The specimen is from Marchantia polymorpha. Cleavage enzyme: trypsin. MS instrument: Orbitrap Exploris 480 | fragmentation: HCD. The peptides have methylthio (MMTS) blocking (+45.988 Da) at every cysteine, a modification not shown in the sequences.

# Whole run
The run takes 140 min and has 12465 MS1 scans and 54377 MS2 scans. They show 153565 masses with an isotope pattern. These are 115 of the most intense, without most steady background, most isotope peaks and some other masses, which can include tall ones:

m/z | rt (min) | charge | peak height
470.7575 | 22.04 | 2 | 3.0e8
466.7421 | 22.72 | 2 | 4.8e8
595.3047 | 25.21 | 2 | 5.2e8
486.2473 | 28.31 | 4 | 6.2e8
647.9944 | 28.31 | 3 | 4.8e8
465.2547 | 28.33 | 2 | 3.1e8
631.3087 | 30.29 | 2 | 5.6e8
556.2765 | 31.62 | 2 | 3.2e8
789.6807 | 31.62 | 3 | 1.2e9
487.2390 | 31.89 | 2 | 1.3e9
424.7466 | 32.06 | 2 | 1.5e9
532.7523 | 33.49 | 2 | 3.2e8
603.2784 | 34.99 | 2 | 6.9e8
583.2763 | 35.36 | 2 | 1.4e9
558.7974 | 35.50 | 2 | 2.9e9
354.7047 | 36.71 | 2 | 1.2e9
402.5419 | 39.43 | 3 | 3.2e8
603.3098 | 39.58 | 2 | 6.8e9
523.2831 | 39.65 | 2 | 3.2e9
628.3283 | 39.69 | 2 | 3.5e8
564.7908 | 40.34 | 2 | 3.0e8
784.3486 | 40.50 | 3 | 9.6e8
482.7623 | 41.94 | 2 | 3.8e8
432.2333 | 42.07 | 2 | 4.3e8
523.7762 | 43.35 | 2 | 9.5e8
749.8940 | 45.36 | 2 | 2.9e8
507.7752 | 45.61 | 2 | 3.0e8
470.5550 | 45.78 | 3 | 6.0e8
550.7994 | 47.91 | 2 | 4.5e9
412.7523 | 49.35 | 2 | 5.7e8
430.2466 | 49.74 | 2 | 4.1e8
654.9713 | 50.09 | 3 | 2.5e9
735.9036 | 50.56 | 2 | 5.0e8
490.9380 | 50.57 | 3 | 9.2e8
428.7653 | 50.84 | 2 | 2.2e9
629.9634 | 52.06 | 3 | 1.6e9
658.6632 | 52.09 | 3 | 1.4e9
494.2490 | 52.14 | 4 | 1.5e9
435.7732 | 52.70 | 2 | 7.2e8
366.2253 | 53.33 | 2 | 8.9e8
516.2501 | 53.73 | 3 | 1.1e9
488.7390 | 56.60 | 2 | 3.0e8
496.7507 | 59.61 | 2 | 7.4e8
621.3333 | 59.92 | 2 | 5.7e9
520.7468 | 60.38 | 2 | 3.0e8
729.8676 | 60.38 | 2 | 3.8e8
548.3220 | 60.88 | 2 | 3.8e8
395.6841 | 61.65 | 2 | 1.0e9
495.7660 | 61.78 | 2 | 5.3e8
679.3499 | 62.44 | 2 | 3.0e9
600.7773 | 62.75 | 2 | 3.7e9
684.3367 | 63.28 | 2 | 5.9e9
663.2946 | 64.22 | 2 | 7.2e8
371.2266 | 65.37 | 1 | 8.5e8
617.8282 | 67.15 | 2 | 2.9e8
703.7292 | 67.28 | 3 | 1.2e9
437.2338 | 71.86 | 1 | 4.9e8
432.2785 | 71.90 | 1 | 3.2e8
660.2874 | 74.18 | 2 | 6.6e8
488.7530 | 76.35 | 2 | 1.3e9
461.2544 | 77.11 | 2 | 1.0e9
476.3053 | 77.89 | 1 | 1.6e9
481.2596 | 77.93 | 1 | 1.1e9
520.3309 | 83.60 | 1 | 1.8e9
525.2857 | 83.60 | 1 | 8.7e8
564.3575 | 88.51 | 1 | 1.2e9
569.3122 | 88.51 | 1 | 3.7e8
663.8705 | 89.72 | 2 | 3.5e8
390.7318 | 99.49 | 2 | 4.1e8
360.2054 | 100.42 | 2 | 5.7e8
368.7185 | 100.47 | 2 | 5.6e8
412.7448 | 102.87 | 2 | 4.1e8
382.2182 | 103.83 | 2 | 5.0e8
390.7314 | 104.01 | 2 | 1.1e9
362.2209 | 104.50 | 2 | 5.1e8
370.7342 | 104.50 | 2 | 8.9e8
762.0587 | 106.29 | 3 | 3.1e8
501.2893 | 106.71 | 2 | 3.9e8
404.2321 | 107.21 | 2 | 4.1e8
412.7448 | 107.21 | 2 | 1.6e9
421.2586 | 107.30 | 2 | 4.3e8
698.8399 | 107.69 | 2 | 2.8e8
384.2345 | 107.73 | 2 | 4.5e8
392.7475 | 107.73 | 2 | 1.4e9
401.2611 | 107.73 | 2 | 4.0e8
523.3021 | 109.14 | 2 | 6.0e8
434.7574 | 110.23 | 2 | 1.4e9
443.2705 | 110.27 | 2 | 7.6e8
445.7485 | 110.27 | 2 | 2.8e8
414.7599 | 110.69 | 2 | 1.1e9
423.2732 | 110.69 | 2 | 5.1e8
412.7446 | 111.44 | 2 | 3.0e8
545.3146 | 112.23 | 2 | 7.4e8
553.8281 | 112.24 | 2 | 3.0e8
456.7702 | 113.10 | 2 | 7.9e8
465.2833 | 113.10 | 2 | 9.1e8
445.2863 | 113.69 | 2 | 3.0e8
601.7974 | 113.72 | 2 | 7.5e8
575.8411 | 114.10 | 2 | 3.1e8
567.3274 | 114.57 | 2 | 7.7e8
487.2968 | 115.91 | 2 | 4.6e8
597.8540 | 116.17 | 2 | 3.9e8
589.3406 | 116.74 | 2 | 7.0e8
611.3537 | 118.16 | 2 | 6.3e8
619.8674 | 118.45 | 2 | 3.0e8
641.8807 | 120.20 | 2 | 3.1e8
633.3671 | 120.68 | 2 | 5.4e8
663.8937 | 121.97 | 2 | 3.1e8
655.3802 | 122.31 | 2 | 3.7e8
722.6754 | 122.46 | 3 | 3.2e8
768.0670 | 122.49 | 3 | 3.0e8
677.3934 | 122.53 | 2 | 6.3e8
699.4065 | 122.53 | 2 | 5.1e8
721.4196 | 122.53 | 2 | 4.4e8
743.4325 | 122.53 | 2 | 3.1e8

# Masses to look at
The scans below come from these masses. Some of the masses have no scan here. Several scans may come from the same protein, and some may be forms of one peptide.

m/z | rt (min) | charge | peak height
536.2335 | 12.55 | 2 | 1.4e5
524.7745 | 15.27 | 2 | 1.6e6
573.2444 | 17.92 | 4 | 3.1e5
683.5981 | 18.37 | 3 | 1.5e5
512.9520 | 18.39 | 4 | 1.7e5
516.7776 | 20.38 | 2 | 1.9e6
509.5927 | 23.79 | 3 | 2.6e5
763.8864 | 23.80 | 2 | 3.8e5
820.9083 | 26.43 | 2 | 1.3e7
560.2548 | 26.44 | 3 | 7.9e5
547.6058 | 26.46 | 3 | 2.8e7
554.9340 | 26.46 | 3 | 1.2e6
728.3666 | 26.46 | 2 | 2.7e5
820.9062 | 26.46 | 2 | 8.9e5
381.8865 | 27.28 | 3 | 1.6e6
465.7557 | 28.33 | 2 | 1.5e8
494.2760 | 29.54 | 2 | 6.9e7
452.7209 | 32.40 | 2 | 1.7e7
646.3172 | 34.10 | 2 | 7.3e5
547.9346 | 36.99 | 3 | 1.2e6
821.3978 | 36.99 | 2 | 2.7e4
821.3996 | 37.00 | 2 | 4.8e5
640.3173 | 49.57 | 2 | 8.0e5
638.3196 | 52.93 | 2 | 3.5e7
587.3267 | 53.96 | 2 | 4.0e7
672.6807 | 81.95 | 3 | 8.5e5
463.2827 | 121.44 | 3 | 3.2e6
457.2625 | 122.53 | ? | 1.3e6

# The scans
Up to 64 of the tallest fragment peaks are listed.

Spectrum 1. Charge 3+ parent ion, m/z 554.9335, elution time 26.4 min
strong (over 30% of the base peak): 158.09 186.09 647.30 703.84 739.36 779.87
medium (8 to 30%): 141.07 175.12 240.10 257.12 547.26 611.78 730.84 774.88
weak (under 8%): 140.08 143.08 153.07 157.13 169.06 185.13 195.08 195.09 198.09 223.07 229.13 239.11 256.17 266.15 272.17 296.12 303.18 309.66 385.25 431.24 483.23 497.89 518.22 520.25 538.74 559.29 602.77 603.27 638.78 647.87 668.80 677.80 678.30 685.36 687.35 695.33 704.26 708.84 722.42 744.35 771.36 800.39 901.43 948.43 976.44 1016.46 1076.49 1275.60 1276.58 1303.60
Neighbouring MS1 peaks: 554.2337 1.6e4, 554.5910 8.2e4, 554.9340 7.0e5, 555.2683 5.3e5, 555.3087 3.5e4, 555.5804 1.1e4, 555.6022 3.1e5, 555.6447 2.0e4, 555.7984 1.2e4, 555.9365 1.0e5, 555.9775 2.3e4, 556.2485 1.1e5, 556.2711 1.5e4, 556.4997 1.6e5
Candidate peptides: no confident match

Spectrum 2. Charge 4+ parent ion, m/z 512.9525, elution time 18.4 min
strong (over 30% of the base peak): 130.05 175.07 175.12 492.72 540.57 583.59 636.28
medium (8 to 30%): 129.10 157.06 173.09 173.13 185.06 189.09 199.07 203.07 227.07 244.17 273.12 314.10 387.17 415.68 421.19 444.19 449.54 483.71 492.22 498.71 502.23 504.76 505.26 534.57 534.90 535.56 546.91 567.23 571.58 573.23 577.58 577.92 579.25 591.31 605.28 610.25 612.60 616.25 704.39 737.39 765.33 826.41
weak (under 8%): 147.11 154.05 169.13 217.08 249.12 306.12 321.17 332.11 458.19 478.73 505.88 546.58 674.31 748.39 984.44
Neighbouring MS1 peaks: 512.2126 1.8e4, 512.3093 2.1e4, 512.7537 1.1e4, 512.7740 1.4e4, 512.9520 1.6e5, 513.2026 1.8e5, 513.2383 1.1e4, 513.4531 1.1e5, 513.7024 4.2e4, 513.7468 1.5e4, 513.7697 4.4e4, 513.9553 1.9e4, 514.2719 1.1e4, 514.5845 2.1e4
Candidate peptides: {"DSEDSAHRS[+79.9663]PGGHGSAMDR": "strong, 85%", "other": "very weak, 15%"}
Source protein: Kinesin motor domain-containing protein (AXG93_3242s1210, A0A176WHD9)
Interpreted peaks:
175.07 → a2
175.12 → y1
185.06 → b2-18
189.09 → int(SE-28)
199.07 → int(SE-18)
203.07 → b2
217.08 → int(SE)
273.12 → y2-17
314.10 → b3-18
332.11 → b3
387.17 → y7^2+
415.68 → y8^2+
421.19 → y3
444.19 → y9^2+
483.71 → y10-18^2+
492.22 → y4
492.72 → y10^2+
505.88 → y14^3+
534.90 → y15^3+
573.23 → y16^3+
579.25 → y5
605.28 → y12-98^2+
616.25 → y17^3+
636.28 → y6
984.44 → y10

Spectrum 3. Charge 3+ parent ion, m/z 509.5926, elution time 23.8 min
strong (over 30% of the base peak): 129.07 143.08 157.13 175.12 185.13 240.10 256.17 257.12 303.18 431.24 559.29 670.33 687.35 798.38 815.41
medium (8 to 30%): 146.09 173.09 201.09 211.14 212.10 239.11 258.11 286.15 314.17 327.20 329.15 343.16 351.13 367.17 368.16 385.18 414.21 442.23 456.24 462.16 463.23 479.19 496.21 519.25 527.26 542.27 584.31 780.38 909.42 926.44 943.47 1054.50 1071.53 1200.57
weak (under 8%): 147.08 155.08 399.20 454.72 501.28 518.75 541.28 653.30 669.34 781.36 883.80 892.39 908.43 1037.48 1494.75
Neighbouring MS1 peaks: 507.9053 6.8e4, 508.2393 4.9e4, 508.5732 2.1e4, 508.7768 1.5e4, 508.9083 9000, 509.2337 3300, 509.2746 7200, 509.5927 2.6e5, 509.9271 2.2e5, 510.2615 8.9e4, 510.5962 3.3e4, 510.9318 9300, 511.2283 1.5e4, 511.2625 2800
Candidate peptides: {"AALAEQQQQQQQR": "very strong, 99%"}
Source protein: Kinesin motor domain-containing protein (AXG93_3242s1210, A0A176WHD9)
Interpreted peaks:
143.08 → b2
157.13 → int(AL-28)
173.09 → int(AE-28)
175.12 → y1
185.13 → int(AL)
201.09 → int(AE)
240.10 → int(EQ-18)
256.17 → b3
257.12 → int(QQ)
258.11 → int(EQ)
286.15 → y2-17
303.18 → y2
314.17 → int(LAE)
327.20 → b4
329.15 → int(AEQ)
385.18 → int(QQQ)
414.21 → y3-17
431.24 → y3
442.23 → int(LAEQ)
456.24 → b5
541.28 → y4-18
542.27 → y4-17
559.29 → y4
584.31 → b6
670.33 → y5-17
687.35 → y5
798.38 → y6-17
815.41 → y6
926.44 → y7-17
943.47 → y7
1054.50 → y8-17
1071.53 → y8
1200.57 → y9

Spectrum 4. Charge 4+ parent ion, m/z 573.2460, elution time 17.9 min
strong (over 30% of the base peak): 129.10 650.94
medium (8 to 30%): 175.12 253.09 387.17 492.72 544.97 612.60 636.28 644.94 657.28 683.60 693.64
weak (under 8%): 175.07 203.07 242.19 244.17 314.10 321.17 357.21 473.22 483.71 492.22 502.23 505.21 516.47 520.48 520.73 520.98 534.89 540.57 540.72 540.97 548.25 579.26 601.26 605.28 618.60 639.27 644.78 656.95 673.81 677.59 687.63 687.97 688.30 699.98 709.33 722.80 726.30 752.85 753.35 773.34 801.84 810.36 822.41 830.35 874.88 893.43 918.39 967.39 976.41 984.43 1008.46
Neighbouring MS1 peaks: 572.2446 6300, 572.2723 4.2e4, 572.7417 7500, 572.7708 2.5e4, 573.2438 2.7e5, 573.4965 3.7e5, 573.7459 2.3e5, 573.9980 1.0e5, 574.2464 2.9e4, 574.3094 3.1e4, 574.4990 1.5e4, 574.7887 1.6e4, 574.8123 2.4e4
Against scan 2, this peptide measures about 241.17 Da heavier. Shared peaks include scan 2's y1, y4, y5, y6, y7^2+, y10, y10^2+ and y15^3+.
Candidate peptides: {"IKDSEDSAHRS[+79.9663]PGGHGSAMDR": "moderate, 80%", "other": "very weak, 20%"}
Source protein: Kinesin motor domain-containing protein (AXG93_3242s1210, A0A176WHD9), if the peptide is right
Interpreted peaks:
175.12 → y1
242.19 → b2
357.21 → b3
387.17 → y7^2+
483.71 → b9-17^2+
492.22 → y4
492.72 → y10^2+
534.89 → y15^3+
544.97 → y20^4+
579.26 → y5
605.28 → y12-98^2+
636.28 → y6
644.78 → b11-18^2+
673.81 → y13-98^2+
683.60 → y19^3+
688.30 → b6
709.33 → y14-98^2+
722.80 → y13^2+
726.30 → y20^3+
752.85 → y15-98^2+
753.35 → y15-98^2+ isotope
773.34 → y7
801.84 → y15^2+
810.36 → y16-98^2+
830.35 → y8
874.88 → y17-98^2+
918.39 → y18-98^2+
967.39 → y18^2+
984.43 → y10

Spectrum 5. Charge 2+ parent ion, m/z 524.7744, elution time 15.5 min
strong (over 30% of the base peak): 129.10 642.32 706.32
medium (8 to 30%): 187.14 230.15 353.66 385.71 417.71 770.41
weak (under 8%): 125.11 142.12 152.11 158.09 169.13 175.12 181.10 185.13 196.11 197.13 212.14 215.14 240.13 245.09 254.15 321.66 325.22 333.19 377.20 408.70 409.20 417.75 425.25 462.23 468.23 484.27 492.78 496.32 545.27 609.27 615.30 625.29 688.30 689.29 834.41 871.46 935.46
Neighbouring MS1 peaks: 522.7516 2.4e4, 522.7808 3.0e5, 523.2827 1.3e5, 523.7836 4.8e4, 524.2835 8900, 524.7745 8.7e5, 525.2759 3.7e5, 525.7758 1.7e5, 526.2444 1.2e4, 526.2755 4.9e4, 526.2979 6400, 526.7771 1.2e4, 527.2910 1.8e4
Candidate peptides: {"LTKPM[+15.9949]ESAR": "very strong, 99%"}
Source protein: Kinesin motor domain-containing protein (AXG93_3242s1210, A0A176WHD9)
Interpreted peaks:
158.09 → y1-17
175.12 → y1
187.14 → a2
197.13 → b2-18
215.14 → b2
321.66 → y6-64^2+
325.22 → b3-18
333.19 → y3
353.66 → y6^2+
385.71 → y7-64^2+
408.70 → y7-18^2+
409.20 → y7-17^2+
417.71 → y7^2+
462.23 → y4
468.23 → y8^2+
492.78 → prec-64^2+
545.27 → y5-64
609.27 → y5
642.32 → y6-64
688.30 → y6-18
689.29 → y6-17
706.32 → y6
770.41 → y7-64
834.41 → y7
871.46 → y8-64
935.46 → y8

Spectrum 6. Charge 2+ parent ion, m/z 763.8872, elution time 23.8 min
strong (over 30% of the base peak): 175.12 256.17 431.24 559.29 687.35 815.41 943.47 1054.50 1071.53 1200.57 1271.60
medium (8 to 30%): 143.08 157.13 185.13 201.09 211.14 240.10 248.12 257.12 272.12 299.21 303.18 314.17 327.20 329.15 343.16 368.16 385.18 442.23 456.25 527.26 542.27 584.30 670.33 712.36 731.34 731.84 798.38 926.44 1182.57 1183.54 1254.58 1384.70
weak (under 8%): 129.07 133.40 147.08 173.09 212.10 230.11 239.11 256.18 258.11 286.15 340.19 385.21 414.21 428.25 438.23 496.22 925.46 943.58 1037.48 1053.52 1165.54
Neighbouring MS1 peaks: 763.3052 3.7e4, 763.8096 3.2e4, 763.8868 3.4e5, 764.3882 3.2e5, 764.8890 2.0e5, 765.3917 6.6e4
The same neutral mass as scan 3, at another charge and at about the same time. Recurring here: scan 3's y2, y3, y4, y5, y6, y7, y8 and y9.
Candidate peptides: {"AALAEQQQQQQQR": "very strong, 99%"}
Source protein: Kinesin motor domain-containing protein (AXG93_3242s1210, A0A176WHD9)
Interpreted peaks:
143.08 → b2
157.13 → int(AL-28)
173.09 → int(AE-28)
175.12 → y1
185.13 → int(AL)
201.09 → int(AE)
230.11 → int(EQ-28)
240.10 → int(EQ-18)
256.17 → b3
257.12 → int(QQ)
258.11 → int(EQ)
286.15 → y2-17
299.21 → a4
303.18 → y2
314.17 → int(LAE)
327.20 → b4
329.15 → int(AEQ)
385.18 → int(QQQ)
385.21 → int(ALAE)
414.21 → y3-17
428.25 → a5
431.24 → y3
438.23 → b5-18
442.23 → int(LAEQ)
456.25 → b5
542.27 → y4-17
559.29 → y4
584.30 → b6
670.33 → y5-17
687.35 → y5
712.36 → b7
798.38 → y6-17
815.41 → y6
926.44 → y7-17
943.47 → y7
1054.50 → y8-17
1071.53 → y8
1182.57 → y9-18
1183.54 → y9-17
1200.57 → y9
1254.58 → y10-17
1271.60 → y10
1384.70 → y11

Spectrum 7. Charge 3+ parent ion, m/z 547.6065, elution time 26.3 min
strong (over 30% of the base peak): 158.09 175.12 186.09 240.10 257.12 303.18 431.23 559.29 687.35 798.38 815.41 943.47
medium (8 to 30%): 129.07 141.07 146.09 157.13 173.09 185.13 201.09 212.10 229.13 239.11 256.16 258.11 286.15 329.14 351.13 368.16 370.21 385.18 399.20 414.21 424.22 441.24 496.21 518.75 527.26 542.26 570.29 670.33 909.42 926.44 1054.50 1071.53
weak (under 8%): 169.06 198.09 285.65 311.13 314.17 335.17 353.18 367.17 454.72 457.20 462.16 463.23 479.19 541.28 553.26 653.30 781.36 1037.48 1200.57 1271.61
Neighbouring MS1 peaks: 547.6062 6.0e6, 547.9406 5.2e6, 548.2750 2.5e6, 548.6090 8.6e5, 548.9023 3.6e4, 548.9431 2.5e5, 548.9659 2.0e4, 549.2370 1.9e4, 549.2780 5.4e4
Relative to scan 6, the neutral mass is about 114.04 Da heavier. Recurring here: that scan's y3, y4, y5, y6, y7, y8, y9 and y10. Shifted by that mass: scan 6's b2 to 257.12 (b3 here), b3 to 370.21 (b4 here), b4 to 441.24 (b5 here), b5 to 570.29 (b6 here).
Candidate peptides: {"NAALAEQQQQQQQR": "very strong, 99%"}
Source protein: Kinesin motor domain-containing protein (AXG93_3242s1210, A0A176WHD9)
Interpreted peaks:
157.13 → int(AL-28)
158.09 → a2
169.06 → b2-17
173.09 → int(AE-28)
175.12 → y1
185.13 → int(AL)
186.09 → b2
201.09 → int(AE)
229.13 → a3
239.11 → b3-18
240.10 → b3-17
256.16 → int(AAL)
257.12 → b3
258.11 → int(EQ)
286.15 → y2-17
303.18 → y2
311.13 → int(AEQ-18)
314.17 → int(LAE)
329.14 → int(AEQ)
353.18 → b4-17
370.21 → b4
385.18 → int(QQQ)
414.21 → y3-17
424.22 → b5-17
431.23 → y3
441.24 → b5
457.20 → int(AEQQ)
541.28 → y4-18
542.26 → y4-17
553.26 → b6-17
559.29 → y4
570.29 → b6
670.33 → y5-17
687.35 → y5
798.38 → y6-17
815.41 → y6
926.44 → y7-17
943.47 → y7
1054.50 → y8-17
1071.53 → y8
1200.57 → y9
1271.61 → y10

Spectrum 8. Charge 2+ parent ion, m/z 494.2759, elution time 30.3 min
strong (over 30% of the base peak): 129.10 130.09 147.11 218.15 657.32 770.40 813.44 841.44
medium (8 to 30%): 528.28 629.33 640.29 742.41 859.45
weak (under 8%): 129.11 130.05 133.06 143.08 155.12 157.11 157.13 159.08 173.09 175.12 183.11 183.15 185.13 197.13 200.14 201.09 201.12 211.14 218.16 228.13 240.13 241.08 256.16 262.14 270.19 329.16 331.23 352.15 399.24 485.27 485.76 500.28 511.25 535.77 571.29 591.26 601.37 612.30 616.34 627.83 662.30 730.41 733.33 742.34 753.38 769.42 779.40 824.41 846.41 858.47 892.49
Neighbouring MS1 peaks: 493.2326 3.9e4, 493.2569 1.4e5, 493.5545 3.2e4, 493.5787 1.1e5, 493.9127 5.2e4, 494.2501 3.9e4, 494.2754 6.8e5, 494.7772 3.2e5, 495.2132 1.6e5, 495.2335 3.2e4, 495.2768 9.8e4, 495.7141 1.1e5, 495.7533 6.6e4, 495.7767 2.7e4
Candidate peptides: {"RLEEELAK": "very strong, 99%"}
Source protein: Kinesin motor domain-containing protein (AXG93_3242s1210, A0A176WHD9)
Interpreted peaks:
129.10 → y1-18
130.09 → y1-17
147.11 → y1
157.13 → int(LA-28)
185.13 → int(LA)
200.14 → y2-18
201.12 → y2-17
218.15 → y2
270.19 → b2
329.16 → b5^2+
331.23 → y3
399.24 → b3
485.27 → prec-18^2+
485.76 → prec-17^2+
500.28 → a4
511.25 → b4-17
528.28 → b4
629.33 → a5
640.29 → b5-17
657.32 → b5
742.41 → a6
753.38 → b6-17
770.40 → b6
813.44 → a7
824.41 → b7-17
841.44 → b7
Probably mixed in: AALAAEAEDK, 2+, precursor 494.75. Ions: b2 143.08, b3 256.16, y2 262.14, y5 591.26, y6 662.30, y7 733.33, y8 846.41

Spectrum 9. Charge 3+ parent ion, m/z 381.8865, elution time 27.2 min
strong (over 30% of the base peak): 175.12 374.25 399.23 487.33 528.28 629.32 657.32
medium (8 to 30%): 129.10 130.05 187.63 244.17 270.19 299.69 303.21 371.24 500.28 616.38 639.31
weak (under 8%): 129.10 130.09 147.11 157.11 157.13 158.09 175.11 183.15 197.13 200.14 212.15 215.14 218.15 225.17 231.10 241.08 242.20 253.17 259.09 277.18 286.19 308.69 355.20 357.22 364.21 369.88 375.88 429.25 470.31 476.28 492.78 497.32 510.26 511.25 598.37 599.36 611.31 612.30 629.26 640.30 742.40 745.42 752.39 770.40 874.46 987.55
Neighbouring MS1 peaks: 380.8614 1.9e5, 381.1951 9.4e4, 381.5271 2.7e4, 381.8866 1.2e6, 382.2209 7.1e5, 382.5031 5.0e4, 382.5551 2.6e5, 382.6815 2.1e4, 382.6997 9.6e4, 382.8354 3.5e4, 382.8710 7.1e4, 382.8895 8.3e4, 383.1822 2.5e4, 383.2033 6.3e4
Relative to scan 8, the neutral mass is about 156.10 Da heavier. The peaks in common include that scan's b2, b3, b4, b5 and b6. Shifted by that mass: that scan's y1 to 303.21 (y2 here), y2 to 374.25 (y3 here), y3 to 487.33 (y4 here).
Candidate peptides: {"RLEEELAKR": "very strong, 99%"}
Source protein: Kinesin motor domain-containing protein (AXG93_3242s1210, A0A176WHD9)
Interpreted peaks:
157.11 → y1-18
158.09 → y1-17
175.12 → y1
187.63 → y3^2+
200.14 → int(AK)
231.10 → int(EE-28)
241.08 → int(EE-18)
242.20 → a2
244.17 → y4^2+
253.17 → b2-17
259.09 → int(EE)
270.19 → b2
286.19 → y2-17
299.69 → y5-18^2+
303.21 → y2
308.69 → y5^2+
357.22 → y3-17
364.21 → y6-18^2+
371.24 → a3
374.25 → y3
375.88 → prec-18^3+
399.23 → b3
470.31 → y4-17
487.33 → y4
500.28 → a4
510.26 → b4-18
511.25 → b4-17
528.28 → b4
598.37 → y5-18
616.38 → y5
629.32 → a5
639.31 → b5-18
640.30 → b5-17
657.32 → b5
742.40 → a6
745.42 → y6
752.39 → b6-18
770.40 → b6
874.46 → y7
987.55 → y8

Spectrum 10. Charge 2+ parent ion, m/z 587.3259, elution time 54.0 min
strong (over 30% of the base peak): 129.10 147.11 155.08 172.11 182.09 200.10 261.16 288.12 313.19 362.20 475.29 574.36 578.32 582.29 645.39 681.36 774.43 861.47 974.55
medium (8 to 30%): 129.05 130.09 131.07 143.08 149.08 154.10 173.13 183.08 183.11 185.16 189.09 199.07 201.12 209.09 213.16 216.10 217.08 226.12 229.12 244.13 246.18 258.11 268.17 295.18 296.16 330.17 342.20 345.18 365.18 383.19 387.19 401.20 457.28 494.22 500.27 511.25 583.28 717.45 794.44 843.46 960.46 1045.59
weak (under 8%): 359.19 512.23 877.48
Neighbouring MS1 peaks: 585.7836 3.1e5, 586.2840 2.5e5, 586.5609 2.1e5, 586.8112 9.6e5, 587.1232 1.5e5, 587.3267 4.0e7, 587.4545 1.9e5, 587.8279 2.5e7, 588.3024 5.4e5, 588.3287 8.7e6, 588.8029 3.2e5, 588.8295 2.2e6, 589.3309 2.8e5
Candidate peptides: {"QAISEAVLTNK": "very strong, 99%"}
Source protein: Kinesin motor domain-containing protein (AXG93_3242s1210, A0A176WHD9)
Interpreted peaks:
129.10 → y1-18
130.09 → y1-17
147.11 → y1
172.11 → a2
173.13 → int(IS-28)
182.09 → b2-18
183.08 → b2-17
183.11 → int(IS-18)
185.16 → int(VL-28)
189.09 → int(SE-28)
199.07 → int(SE-18)
200.10 → b2
201.12 → int(IS)
213.16 → int(VL)
216.10 → int(TN)
217.08 → int(SE)
244.13 → y2-17
261.16 → y2
288.12 → int(SEA)
295.18 → b3-18
296.16 → b3-17
313.19 → b3
330.17 → int(ISE)
345.18 → y3-17
362.20 → y3
383.19 → b4-17
387.19 → int(SEAV)
401.20 → int(AISE)
457.28 → y4-18
475.29 → y4
511.25 → b5-18
512.23 → b5-17
574.36 → y5
578.32 → prec-18^2+
582.29 → b6-18
583.28 → b6-17
645.39 → y6
681.36 → b7-18
774.43 → y7
794.44 → b8-18
843.46 → y8-18
861.47 → y8
974.55 → y9
1045.59 → y10

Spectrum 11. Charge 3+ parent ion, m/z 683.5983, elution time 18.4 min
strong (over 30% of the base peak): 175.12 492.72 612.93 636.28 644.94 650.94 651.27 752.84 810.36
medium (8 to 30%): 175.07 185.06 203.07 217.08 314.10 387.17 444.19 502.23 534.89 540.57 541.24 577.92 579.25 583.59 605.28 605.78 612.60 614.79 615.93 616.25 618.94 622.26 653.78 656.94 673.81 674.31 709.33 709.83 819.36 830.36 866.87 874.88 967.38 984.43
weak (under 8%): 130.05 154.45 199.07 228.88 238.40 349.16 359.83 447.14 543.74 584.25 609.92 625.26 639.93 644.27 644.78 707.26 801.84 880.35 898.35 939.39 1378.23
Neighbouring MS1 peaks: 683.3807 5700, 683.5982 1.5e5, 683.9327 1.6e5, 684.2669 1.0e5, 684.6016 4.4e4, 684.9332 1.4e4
The same neutral mass as scan 2, in a different charge state and at about the same time. Recurring here: scan 2's y1, y5, y6, y7^2+, y9^2+, y10, y10^2+ and y17^3+.
Candidate peptides: {"DSEDSAHRS[+79.9663]PGGHGSAMDR": "strong, 95%"}
Source protein: Kinesin motor domain-containing protein (AXG93_3242s1210, A0A176WHD9)
Interpreted peaks:
175.07 → a2
175.12 → y1
185.06 → b2-18
199.07 → int(SE-18)
203.07 → b2
217.08 → int(SE)
314.10 → b3-18
349.16 → int(PGGH)
387.17 → y7^2+
444.19 → y9^2+
447.14 → b4
492.72 → y10^2+
579.25 → y5
605.28 → y12-98^2+
605.78 → y12-98^2+ isotope
616.25 → y17^3+
636.28 → y6
650.94 → prec-98^3+
651.27 → prec-98^3+ isotope
673.81 → y13-98^2+
674.31 → y13-98^2+ isotope
707.26 → b13^2+
709.33 → y14-98^2+
709.83 → y14-98^2+ isotope
752.84 → y15-98^2+
810.36 → y16-98^2+
830.36 → y8
874.88 → y17-98^2+
880.35 → b8-18
967.38 → y18^2+
984.43 → y10

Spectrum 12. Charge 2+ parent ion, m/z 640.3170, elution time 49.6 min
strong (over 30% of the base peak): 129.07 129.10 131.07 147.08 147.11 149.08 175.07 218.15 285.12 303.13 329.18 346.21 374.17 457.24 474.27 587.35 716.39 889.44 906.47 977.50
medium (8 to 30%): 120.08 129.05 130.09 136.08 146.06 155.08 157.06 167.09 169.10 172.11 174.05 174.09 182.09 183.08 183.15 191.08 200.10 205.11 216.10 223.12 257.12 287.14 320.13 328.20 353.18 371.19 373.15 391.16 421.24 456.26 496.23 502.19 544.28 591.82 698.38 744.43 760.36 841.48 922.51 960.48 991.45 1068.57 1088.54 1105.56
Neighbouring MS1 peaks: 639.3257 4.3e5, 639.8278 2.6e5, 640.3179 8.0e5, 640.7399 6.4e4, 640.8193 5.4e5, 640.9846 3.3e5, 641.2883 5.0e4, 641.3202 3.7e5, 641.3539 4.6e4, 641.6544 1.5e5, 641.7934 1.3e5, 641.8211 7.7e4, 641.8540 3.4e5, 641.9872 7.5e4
Candidate peptides: {"SSQAW[+3.9949]ELQQAK": "strong, 90%"}
Source protein: Kinesin motor domain-containing protein (AXG93_3242s1210, A0A176WHD9)
Interpreted peaks:
129.10 → y1-18
130.09 → y1-17
147.08 → a2
147.11 → y1
157.06 → b2-18
172.11 → int(QA-28)
175.07 → b2
200.10 → int(QA)
216.10 → int(SQ)
218.15 → y2
257.12 → int(QQ)
285.12 → b3-18
287.14 → int(SQA)
303.13 → b3
320.13 → int(W[+3.9949]E)
328.20 → y3-18
329.18 → y3-17
346.21 → y3
353.18 → int(ELQ-18)
371.19 → int(ELQ)
373.15 → int(AW[+3.9949]E-18)
374.17 → b4
391.16 → int(AW[+3.9949]E)
456.26 → y4-18
457.24 → y4-17
474.27 → y4
544.28 → y9-18^2+
587.35 → y5
698.38 → y6-18
716.39 → y6
889.44 → y7-17
906.47 → y7
960.48 → y8-17
977.50 → y8
1088.54 → y9-17
1105.56 → y9

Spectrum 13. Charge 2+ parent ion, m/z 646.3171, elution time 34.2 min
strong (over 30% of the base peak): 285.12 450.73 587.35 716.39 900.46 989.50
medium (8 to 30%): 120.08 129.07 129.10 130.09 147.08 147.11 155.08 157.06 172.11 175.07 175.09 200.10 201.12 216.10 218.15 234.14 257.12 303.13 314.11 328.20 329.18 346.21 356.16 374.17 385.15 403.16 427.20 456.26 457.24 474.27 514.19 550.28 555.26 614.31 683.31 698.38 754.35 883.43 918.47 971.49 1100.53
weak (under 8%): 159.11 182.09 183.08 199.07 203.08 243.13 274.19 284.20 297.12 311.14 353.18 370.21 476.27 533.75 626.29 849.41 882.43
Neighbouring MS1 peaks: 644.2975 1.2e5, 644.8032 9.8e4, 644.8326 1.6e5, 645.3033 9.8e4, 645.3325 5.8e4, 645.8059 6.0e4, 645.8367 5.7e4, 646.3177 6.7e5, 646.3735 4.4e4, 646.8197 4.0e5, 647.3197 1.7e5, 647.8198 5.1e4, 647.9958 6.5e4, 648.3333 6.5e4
Compared with scan 12, this peptide measures about 12.00 Da heavier. Recurring here: that scan's b3, b4, y1, y2, y3, y4, y5 and y6. Shifted by that mass: scan 12's y7 to 918.47, y8 to 989.50.
Candidate peptides: {"SSQAW[+15.9949]ELQQAK": "strong, 90%"}
Source protein: Kinesin motor domain-containing protein (AXG93_3242s1210, A0A176WHD9)
Interpreted peaks:
129.10 → y1-18
130.09 → y1-17
147.08 → a2
147.11 → y1
157.06 → b2-18
172.11 → int(QA-28)
175.07 → b2
200.10 → int(QA)
201.12 → y2-17
216.10 → int(SQ)
218.15 → y2
243.13 → int(EL)
257.12 → int(QQ)
285.12 → b3-18
303.13 → b3
328.20 → y3-18
329.18 → y3-17
346.21 → y3
356.16 → b4-18
370.21 → int(LQQ)
374.17 → b4
385.15 → int(AW[+15.9949]E-18)
403.16 → int(AW[+15.9949]E)
450.73 → y7-18^2+
456.26 → y4-18
457.24 → y4-17
474.27 → y4
550.28 → y9-18^2+
587.35 → y5
698.38 → y6-18
716.39 → y6
900.46 → y7-18
918.47 → y7
971.49 → y8-18
989.50 → y8
1100.53 → y9-17

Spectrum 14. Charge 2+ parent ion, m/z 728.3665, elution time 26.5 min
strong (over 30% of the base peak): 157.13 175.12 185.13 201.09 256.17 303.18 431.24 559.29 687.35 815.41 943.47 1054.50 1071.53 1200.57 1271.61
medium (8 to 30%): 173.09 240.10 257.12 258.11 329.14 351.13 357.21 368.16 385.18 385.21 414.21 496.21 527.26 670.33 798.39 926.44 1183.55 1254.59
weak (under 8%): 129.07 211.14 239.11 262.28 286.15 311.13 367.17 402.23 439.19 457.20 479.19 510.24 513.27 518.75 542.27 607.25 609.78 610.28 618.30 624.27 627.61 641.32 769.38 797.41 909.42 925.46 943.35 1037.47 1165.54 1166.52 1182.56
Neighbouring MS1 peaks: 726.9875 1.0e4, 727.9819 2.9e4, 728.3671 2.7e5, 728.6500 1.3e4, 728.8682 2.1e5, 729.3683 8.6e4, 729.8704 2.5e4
Against scan 3, the neutral mass is about 71.04 Da lighter. Shared peaks include that scan's y2, y3, y4, y5, y6, y7, y8 and y9. Shifted by that mass: that scan's b3 to 185.13 (b2 here), b4 to 256.17 (b3 here), b5 to 385.21 (b4 here), b6 to 513.27 (b5 here).
Candidate peptides: {"ALAEQQQQQQQR": "very strong, 99%"}
Source protein: Kinesin motor domain-containing protein (AXG93_3242s1210, A0A176WHD9)
Interpreted peaks:
157.13 → a2
173.09 → int(AE-28)
175.12 → y1
185.13 → b2
201.09 → int(AE)
240.10 → int(EQ-18)
256.17 → b3
257.12 → int(QQ)
258.11 → int(EQ)
286.15 → y2-17
303.18 → y2
311.13 → int(AEQ-18)
329.14 → int(AEQ)
357.21 → a4
385.18 → int(QQQ)
385.21 → b4
414.21 → y3-17
431.24 → y3
457.20 → int(AEQQ)
513.27 → b5
542.27 → y4-17
559.29 → y4
641.32 → b6
670.33 → y5-17
687.35 → y5
769.38 → b7
798.39 → y6-17
815.41 → y6
926.44 → y7-17
943.47 → y7
1054.50 → y8-17
1071.53 → y8
1182.56 → y9-18
1183.55 → y9-17
1200.57 → y9
1254.59 → y10-17
1271.61 → y10

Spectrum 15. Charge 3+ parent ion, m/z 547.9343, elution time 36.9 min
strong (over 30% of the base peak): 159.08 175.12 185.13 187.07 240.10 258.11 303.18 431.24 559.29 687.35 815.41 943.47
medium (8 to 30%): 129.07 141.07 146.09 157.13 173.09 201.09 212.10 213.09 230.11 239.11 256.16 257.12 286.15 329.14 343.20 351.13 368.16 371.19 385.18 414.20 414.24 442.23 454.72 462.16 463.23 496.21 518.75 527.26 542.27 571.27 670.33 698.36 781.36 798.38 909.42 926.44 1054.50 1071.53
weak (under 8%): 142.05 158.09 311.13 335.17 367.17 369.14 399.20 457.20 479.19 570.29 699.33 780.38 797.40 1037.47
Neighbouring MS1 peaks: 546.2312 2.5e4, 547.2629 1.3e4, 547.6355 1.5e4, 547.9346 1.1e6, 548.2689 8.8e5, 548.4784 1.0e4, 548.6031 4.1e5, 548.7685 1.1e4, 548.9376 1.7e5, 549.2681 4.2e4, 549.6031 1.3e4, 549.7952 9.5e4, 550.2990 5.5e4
Relative to scan 7, this peptide measures about 0.98 Da heavier. The peaks in common include scan 7's y1, y2, y3, y4, y5, y6, y7 and y8. Moved by the same mass: scan 7's b2 to 187.07, b3 to 258.11, b4 to 371.19, b5 to 442.23, b6 to 571.27.
Candidate peptides: {"N[+0.9840]AALAEQQQQQQQR": "very strong, 98%"}
Source protein: Kinesin motor domain-containing protein (AXG93_3242s1210, A0A176WHD9)
Interpreted peaks:
157.13 → int(AL-28)
158.09 → y1-17
159.08 → a2
173.09 → int(AE-28)
175.12 → y1
185.13 → int(AL)
187.07 → b2
201.09 → int(AE)
230.11 → a3
240.10 → b3-18
256.16 → int(AAL)
257.12 → int(QQ)
258.11 → b3
286.15 → y2-17
303.18 → y2
311.13 → int(AEQ-18)
329.14 → int(AEQ)
343.20 → a4
371.19 → b4
385.18 → int(QQQ)
431.24 → y3
442.23 → b5
457.20 → int(AEQQ)
542.27 → prec-17^3+
559.29 → y4
571.27 → b6
670.33 → y5-17
687.35 → y5
699.33 → b7
798.38 → y6-17
815.41 → y6
926.44 → y7-17
943.47 → y7
1054.50 → y8-17
1071.53 → y8

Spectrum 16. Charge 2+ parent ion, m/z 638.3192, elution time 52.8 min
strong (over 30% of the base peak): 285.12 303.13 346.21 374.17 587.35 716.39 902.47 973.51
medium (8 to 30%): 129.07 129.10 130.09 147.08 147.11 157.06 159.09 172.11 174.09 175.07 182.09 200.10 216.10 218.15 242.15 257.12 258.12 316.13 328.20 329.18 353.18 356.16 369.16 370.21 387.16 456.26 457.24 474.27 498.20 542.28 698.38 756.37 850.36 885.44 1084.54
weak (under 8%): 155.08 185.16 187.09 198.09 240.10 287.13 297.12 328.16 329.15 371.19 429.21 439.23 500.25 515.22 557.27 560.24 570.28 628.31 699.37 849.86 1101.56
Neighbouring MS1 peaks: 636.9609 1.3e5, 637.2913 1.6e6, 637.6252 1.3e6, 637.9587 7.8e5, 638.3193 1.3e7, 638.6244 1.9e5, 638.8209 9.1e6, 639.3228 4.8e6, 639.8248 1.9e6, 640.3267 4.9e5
Relative to scan 12, the neutral mass is about 4.00 Da lighter. The peaks in common include that scan's b3, b4, y1, y2, y3, y4, y5 and y6. Moved by the same mass: that scan's y7 to 902.47, y8 to 973.51, y9 to 1101.56.
Candidate peptides: {"SSQAWELQQAK": "very strong, 99%"}
Source protein: Kinesin motor domain-containing protein (AXG93_3242s1210, A0A176WHD9)
Interpreted peaks:
129.10 → y1-18
130.09 → y1-17
147.08 → a2
147.11 → y1
157.06 → b2-18
159.09 → immonium W
172.11 → int(QA-28)
175.07 → b2
198.09 → int(SQ-18)
200.10 → int(QA)
216.10 → int(SQ)
218.15 → y2
242.15 → int(LQ)
257.12 → int(QQ)
258.12 → int(AW)
285.12 → b3-18
287.13 → int(SQA)
303.13 → b3
316.13 → int(WE)
328.16 → int(QQA)
328.20 → y3-18
329.18 → y3-17
346.21 → y3
353.18 → int(ELQ-18)
356.16 → b4-18
369.16 → int(AWE-18)
370.21 → int(LQQ)
371.19 → int(ELQ)
374.17 → b4
387.16 → int(AWE)
429.21 → int(WEL)
456.26 → y4-18
457.24 → y4-17
474.27 → y4
500.25 → int(AWEL)
515.22 → int(QAWE)
542.28 → y9-18^2+
557.27 → int(WELQ)
560.24 → b5
587.35 → y5
698.38 → y6-18
716.39 → y6
885.44 → y7-17
902.47 → y7
973.51 → y8
1084.54 → y9-17
1101.56 → y9

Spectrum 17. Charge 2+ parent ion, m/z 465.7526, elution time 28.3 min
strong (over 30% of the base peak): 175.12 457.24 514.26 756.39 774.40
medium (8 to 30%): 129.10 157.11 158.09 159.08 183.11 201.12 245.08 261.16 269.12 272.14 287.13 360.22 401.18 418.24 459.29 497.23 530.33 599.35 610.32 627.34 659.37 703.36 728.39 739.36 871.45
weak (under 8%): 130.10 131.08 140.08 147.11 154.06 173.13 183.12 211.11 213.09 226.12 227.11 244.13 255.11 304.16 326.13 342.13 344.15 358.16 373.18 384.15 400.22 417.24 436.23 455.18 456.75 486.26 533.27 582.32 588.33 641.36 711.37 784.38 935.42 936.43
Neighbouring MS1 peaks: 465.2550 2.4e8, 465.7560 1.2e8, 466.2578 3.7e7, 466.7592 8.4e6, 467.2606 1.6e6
Candidate peptides: {"RDELIER": "very strong, 99%"}
Source protein: Kinesin motor domain-containing protein (AXG93_3242s1210, A0A176WHD9)
Interpreted peaks:
157.11 → y1-18
158.09 → y1-17
175.12 → y1
245.08 → int(DE)
255.11 → b2-17
272.14 → b2
287.13 → y2-17
304.16 → y2
358.16 → int(DEL)
373.18 → a3
384.15 → b3-17
400.22 → y3-17
401.18 → b3
417.24 → y3
456.75 → prec-18^2+
457.24 → prec-17^2+
486.26 → a4
497.23 → b4-17
514.26 → b4
530.33 → y4
599.35 → a5
610.32 → b5-17
627.34 → b5
641.36 → y5-18
659.37 → y5
728.39 → a6
739.36 → b6-17
756.39 → b6
774.40 → y6

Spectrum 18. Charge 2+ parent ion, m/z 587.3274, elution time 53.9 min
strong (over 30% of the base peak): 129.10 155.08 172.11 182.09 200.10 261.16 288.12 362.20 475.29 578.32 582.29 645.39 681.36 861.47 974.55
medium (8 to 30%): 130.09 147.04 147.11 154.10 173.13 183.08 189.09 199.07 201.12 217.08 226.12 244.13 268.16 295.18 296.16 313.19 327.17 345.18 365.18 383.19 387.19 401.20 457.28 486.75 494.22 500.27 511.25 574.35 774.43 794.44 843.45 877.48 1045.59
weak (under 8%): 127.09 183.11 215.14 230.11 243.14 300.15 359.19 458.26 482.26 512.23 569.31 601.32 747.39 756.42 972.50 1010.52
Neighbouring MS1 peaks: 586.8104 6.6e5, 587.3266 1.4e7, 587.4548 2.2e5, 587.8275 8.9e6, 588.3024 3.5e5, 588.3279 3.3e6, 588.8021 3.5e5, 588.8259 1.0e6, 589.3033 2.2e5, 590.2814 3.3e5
The same precursor as scan 10 and at about the same time. Shared peaks include scan 10's y3, y4, y5, y6, y7, y8, y9 and y10.
Candidate peptides: {"QAISEAVLTNK": "very strong, 99%"}
Source protein: Kinesin motor domain-containing protein (AXG93_3242s1210, A0A176WHD9)
Interpreted peaks:
129.10 → y1-18
130.09 → y1-17
147.11 → y1
172.11 → a2
173.13 → int(IS-28)
182.09 → b2-18
183.08 → b2-17
183.11 → int(IS-18)
189.09 → int(SE-28)
199.07 → int(SE-18)
200.10 → b2
201.12 → int(IS)
215.14 → int(LT)
217.08 → int(SE)
243.14 → y2-18
244.13 → y2-17
261.16 → y2
288.12 → int(SEA)
295.18 → b3-18
296.16 → b3-17
300.15 → int(EAV)
313.19 → b3
345.18 → y3-17
362.20 → y3
383.19 → b4-17
387.19 → int(SEAV)
401.20 → int(AISE)
457.28 → y4-18
458.26 → y4-17
475.29 → y4
511.25 → b5-18
512.23 → b5-17
574.35 → y5
578.32 → prec-18^2+
582.29 → b6-18
645.39 → y6
681.36 → b7-18
756.42 → y7-18
774.43 → y7
794.44 → b8-18
843.45 → y8-18
861.47 → y8
974.55 → y9
1045.59 → y10

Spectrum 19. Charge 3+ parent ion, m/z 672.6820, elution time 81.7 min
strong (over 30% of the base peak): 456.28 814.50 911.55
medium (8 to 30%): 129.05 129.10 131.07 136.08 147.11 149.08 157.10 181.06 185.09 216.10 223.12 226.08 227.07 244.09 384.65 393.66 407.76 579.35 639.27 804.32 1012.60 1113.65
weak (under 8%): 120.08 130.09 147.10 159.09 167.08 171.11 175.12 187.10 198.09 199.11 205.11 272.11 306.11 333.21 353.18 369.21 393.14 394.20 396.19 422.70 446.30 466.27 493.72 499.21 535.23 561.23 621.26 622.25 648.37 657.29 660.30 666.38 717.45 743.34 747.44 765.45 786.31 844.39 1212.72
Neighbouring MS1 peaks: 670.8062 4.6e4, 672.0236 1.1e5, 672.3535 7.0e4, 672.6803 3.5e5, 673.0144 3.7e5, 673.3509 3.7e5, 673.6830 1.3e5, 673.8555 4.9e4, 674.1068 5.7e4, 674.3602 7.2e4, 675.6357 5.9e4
Candidate peptides: {"QDPSAGTM[+15.9949]VTTPPSALLSVK": "very strong, 99%"}
Source protein: Kinesin motor domain-containing protein (AXG93_3242s1210, A0A176WHD9)
Interpreted peaks:
129.10 → y1-18
130.09 → y1-17
147.11 → y1
157.10 → int(PS-28)
167.08 → int(PS-18)
171.11 → int(TP-28)
185.09 → int(PS)
199.11 → int(TP)
216.10 → a2
226.08 → b2-18
227.07 → b2-17
244.09 → b2
306.11 → int(GTM[+15.9949])
333.21 → y3
353.18 → int(PPSA)
369.21 → int(PSAL)
407.76 → y8^2+
446.30 → y4
456.28 → y9^2+
466.27 → int(PPSAL)
499.21 → b5
561.23 → int(PSAGTM[+15.9949])
579.35 → int(PPSALL)
639.27 → b7-18
657.29 → b7
717.45 → y7
786.31 → b8-18
804.32 → b8
814.50 → y8
911.55 → y9
1012.60 → y10
1113.65 → y11
1212.72 → y12

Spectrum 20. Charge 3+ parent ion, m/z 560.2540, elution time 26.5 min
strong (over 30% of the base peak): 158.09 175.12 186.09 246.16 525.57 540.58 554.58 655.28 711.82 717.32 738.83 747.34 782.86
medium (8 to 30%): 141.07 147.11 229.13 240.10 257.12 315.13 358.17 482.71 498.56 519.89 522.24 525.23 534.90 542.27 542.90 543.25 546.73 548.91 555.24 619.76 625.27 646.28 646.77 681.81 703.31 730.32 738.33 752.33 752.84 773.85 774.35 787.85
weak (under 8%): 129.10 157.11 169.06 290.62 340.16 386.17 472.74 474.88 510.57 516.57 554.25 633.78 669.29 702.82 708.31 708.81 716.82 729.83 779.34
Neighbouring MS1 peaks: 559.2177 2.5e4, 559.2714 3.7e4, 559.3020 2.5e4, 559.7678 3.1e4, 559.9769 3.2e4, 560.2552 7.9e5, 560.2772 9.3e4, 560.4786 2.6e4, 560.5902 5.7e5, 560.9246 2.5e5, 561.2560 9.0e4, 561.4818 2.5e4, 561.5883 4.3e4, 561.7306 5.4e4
Candidate peptides: unknown

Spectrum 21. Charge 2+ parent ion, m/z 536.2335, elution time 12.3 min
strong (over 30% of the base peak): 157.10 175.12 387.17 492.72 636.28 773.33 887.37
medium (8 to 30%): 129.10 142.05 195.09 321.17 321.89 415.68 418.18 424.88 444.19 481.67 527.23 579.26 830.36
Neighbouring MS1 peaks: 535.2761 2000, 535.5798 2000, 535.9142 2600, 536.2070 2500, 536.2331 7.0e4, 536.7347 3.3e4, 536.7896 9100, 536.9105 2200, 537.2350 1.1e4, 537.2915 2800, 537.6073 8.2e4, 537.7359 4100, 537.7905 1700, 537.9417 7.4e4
Compared with scan 11, the neutral mass is about 977.32 Da lighter. Recurring here: that scan's y1, y5, y6, y7^2+, y8, y9^2+ and y10^2+.
Candidate peptides: {"SPGGHGSAMDR": "very strong, 98%"}
Source protein: Kinesin motor domain-containing protein (AXG93_3242s1210, A0A176WHD9)
Interpreted peaks:
157.10 → a2
175.12 → y1
195.09 → int(GH)
387.17 → y7^2+
415.68 → y8^2+
418.18 → b5-18
444.19 → y9^2+
492.72 → y10^2+
527.23 → prec-18^2+
579.26 → y5
636.28 → y6
773.33 → y7
830.36 → y8
887.37 → y9

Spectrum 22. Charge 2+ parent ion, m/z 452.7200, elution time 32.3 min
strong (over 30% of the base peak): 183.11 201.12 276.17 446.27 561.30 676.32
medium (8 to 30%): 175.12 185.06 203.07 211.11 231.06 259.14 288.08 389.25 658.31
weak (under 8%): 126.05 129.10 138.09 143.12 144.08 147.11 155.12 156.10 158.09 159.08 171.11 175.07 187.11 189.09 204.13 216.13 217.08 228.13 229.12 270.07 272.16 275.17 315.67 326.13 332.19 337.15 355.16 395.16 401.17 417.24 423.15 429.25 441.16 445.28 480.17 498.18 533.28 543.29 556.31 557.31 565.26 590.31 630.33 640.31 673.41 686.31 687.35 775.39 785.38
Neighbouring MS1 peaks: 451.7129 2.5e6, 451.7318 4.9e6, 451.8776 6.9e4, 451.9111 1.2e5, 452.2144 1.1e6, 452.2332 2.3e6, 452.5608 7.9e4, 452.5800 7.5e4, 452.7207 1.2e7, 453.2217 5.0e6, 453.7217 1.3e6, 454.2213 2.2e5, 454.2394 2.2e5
Candidate peptides: {"EVDDGITR": "very strong, 99%"}
Source protein: Kinesin motor domain-containing protein (AXG93_3242s1210, A0A176WHD9)
Interpreted peaks:
143.12 → int(GI-28)
158.09 → y1-17
171.11 → int(GI)
175.12 → y1
201.12 → a2
203.07 → int(DD-28)
211.11 → b2-18
229.12 → b2
231.06 → int(DD)
259.14 → y2-17
272.16 → int(GIT)
276.17 → y2
288.08 → int(DDG)
326.13 → b3-18
389.25 → y3
401.17 → int(DDGI)
429.25 → y4-17
441.16 → b4-18
446.27 → y4
498.18 → b5-18
543.29 → y5-18
561.30 → y5
658.31 → y6-18
676.32 → y6
775.39 → y7

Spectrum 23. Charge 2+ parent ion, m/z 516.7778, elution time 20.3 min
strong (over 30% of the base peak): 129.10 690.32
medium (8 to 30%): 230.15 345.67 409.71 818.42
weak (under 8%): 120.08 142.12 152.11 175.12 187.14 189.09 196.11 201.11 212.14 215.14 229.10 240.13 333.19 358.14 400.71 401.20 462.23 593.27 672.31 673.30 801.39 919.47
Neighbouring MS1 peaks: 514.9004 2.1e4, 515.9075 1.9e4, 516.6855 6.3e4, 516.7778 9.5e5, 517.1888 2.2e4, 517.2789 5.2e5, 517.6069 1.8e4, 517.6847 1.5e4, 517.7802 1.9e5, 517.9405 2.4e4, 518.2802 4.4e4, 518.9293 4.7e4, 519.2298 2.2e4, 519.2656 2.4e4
Relative to scan 5, this peptide measures about 15.99 Da lighter. Shared peaks include that scan's b2, y1, y3 and y4. Moved by the same mass, divided by the ion's charge: scan 5's y5 to 593.27, y6 to 690.32, y6^2+ to 345.67, y7 to 818.42, y7^2+ to 409.71.
Candidate peptides: {"LTKPMESAR": "very strong, 99%"}
Source protein: Kinesin motor domain-containing protein (AXG93_3242s1210, A0A176WHD9)
Interpreted peaks:
175.12 → y1
187.14 → a2
201.11 → int(PM-28)
212.14 → int(TK-18)
215.14 → b2
229.10 → int(PM)
230.15 → int(TK)
333.19 → y3
345.67 → y6^2+
358.14 → int(PME)
400.71 → y7-18^2+
401.20 → y7-17^2+
409.71 → y7^2+
462.23 → y4
593.27 → y5
672.31 → y6-18
673.30 → y6-17
690.32 → y6
801.39 → y7-17
818.42 → y7
919.47 → y8

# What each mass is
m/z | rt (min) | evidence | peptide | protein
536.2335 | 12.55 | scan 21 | SPGGHGSAMDR | Kinesin motor domain-containing protein (A0A176WHD9)
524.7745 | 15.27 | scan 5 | LTKPM[+15.9949]ESAR | Kinesin motor domain-containing protein (A0A176WHD9)
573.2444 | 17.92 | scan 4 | IKDSEDSAHRS[+79.9663]PGGHGSAMDR (uncertain) | Kinesin motor domain-containing protein (A0A176WHD9), if the peptide is right
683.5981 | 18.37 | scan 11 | DSEDSAHRS[+79.9663]PGGHGSAMDR | Kinesin motor domain-containing protein (A0A176WHD9)
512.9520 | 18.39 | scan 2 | DSEDSAHRS[+79.9663]PGGHGSAMDR | Kinesin motor domain-containing protein (A0A176WHD9)
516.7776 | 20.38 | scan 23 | LTKPMESAR | Kinesin motor domain-containing protein (A0A176WHD9)
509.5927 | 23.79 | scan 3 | AALAEQQQQQQQR | Kinesin motor domain-containing protein (A0A176WHD9)
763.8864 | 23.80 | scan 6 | AALAEQQQQQQQR | Kinesin motor domain-containing protein (A0A176WHD9)
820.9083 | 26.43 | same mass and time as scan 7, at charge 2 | NAALAEQQQQQQQR | Kinesin motor domain-containing protein (A0A176WHD9)
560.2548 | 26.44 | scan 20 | unlabelled | -
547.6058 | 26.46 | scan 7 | NAALAEQQQQQQQR | Kinesin motor domain-containing protein (A0A176WHD9)
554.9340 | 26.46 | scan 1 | unlabelled | -
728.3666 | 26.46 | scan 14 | ALAEQQQQQQQR | Kinesin motor domain-containing protein (A0A176WHD9)
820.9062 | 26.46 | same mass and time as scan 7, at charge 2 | NAALAEQQQQQQQR | Kinesin motor domain-containing protein (A0A176WHD9)
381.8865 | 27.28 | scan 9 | RLEEELAKR | Kinesin motor domain-containing protein (A0A176WHD9)
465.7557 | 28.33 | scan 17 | RDELIER | Kinesin motor domain-containing protein (A0A176WHD9)
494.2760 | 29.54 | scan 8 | RLEEELAK | Kinesin motor domain-containing protein (A0A176WHD9)
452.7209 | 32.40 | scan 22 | EVDDGITR | Kinesin motor domain-containing protein (A0A176WHD9)
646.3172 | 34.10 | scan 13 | SSQAW[+15.9949]ELQQAK | Kinesin motor domain-containing protein (A0A176WHD9)
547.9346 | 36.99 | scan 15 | N[+0.9840]AALAEQQQQQQQR | Kinesin motor domain-containing protein (A0A176WHD9)
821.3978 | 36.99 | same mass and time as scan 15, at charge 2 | N[+0.9840]AALAEQQQQQQQR | Kinesin motor domain-containing protein (A0A176WHD9)
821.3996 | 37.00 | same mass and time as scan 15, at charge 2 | N[+0.9840]AALAEQQQQQQQR | Kinesin motor domain-containing protein (A0A176WHD9)
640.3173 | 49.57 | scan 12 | SSQAW[+3.9949]ELQQAK | Kinesin motor domain-containing protein (A0A176WHD9)
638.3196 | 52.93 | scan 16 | SSQAWELQQAK | Kinesin motor domain-containing protein (A0A176WHD9)
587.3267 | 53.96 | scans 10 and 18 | QAISEAVLTNK | Kinesin motor domain-containing protein (A0A176WHD9)
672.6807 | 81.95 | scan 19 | QDPSAGTM[+15.9949]VTTPPSALLSVK | Kinesin motor domain-containing protein (A0A176WHD9)
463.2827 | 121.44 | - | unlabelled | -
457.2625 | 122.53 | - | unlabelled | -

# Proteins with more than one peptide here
- Scans 2, 3, 5, 6, 7, 8, 9, 10, 11, 12, 13, 14, 15, 16, 17, 18, 19, 21, 22 and 23: 13 peptides of Kinesin motor domain-containing protein (AXG93_3242s1210, A0A176WHD9). These scans cover residues 536-580, 592-614, 617-635 and 643-662 of its 1271 residues. Scan 4 may belong here too.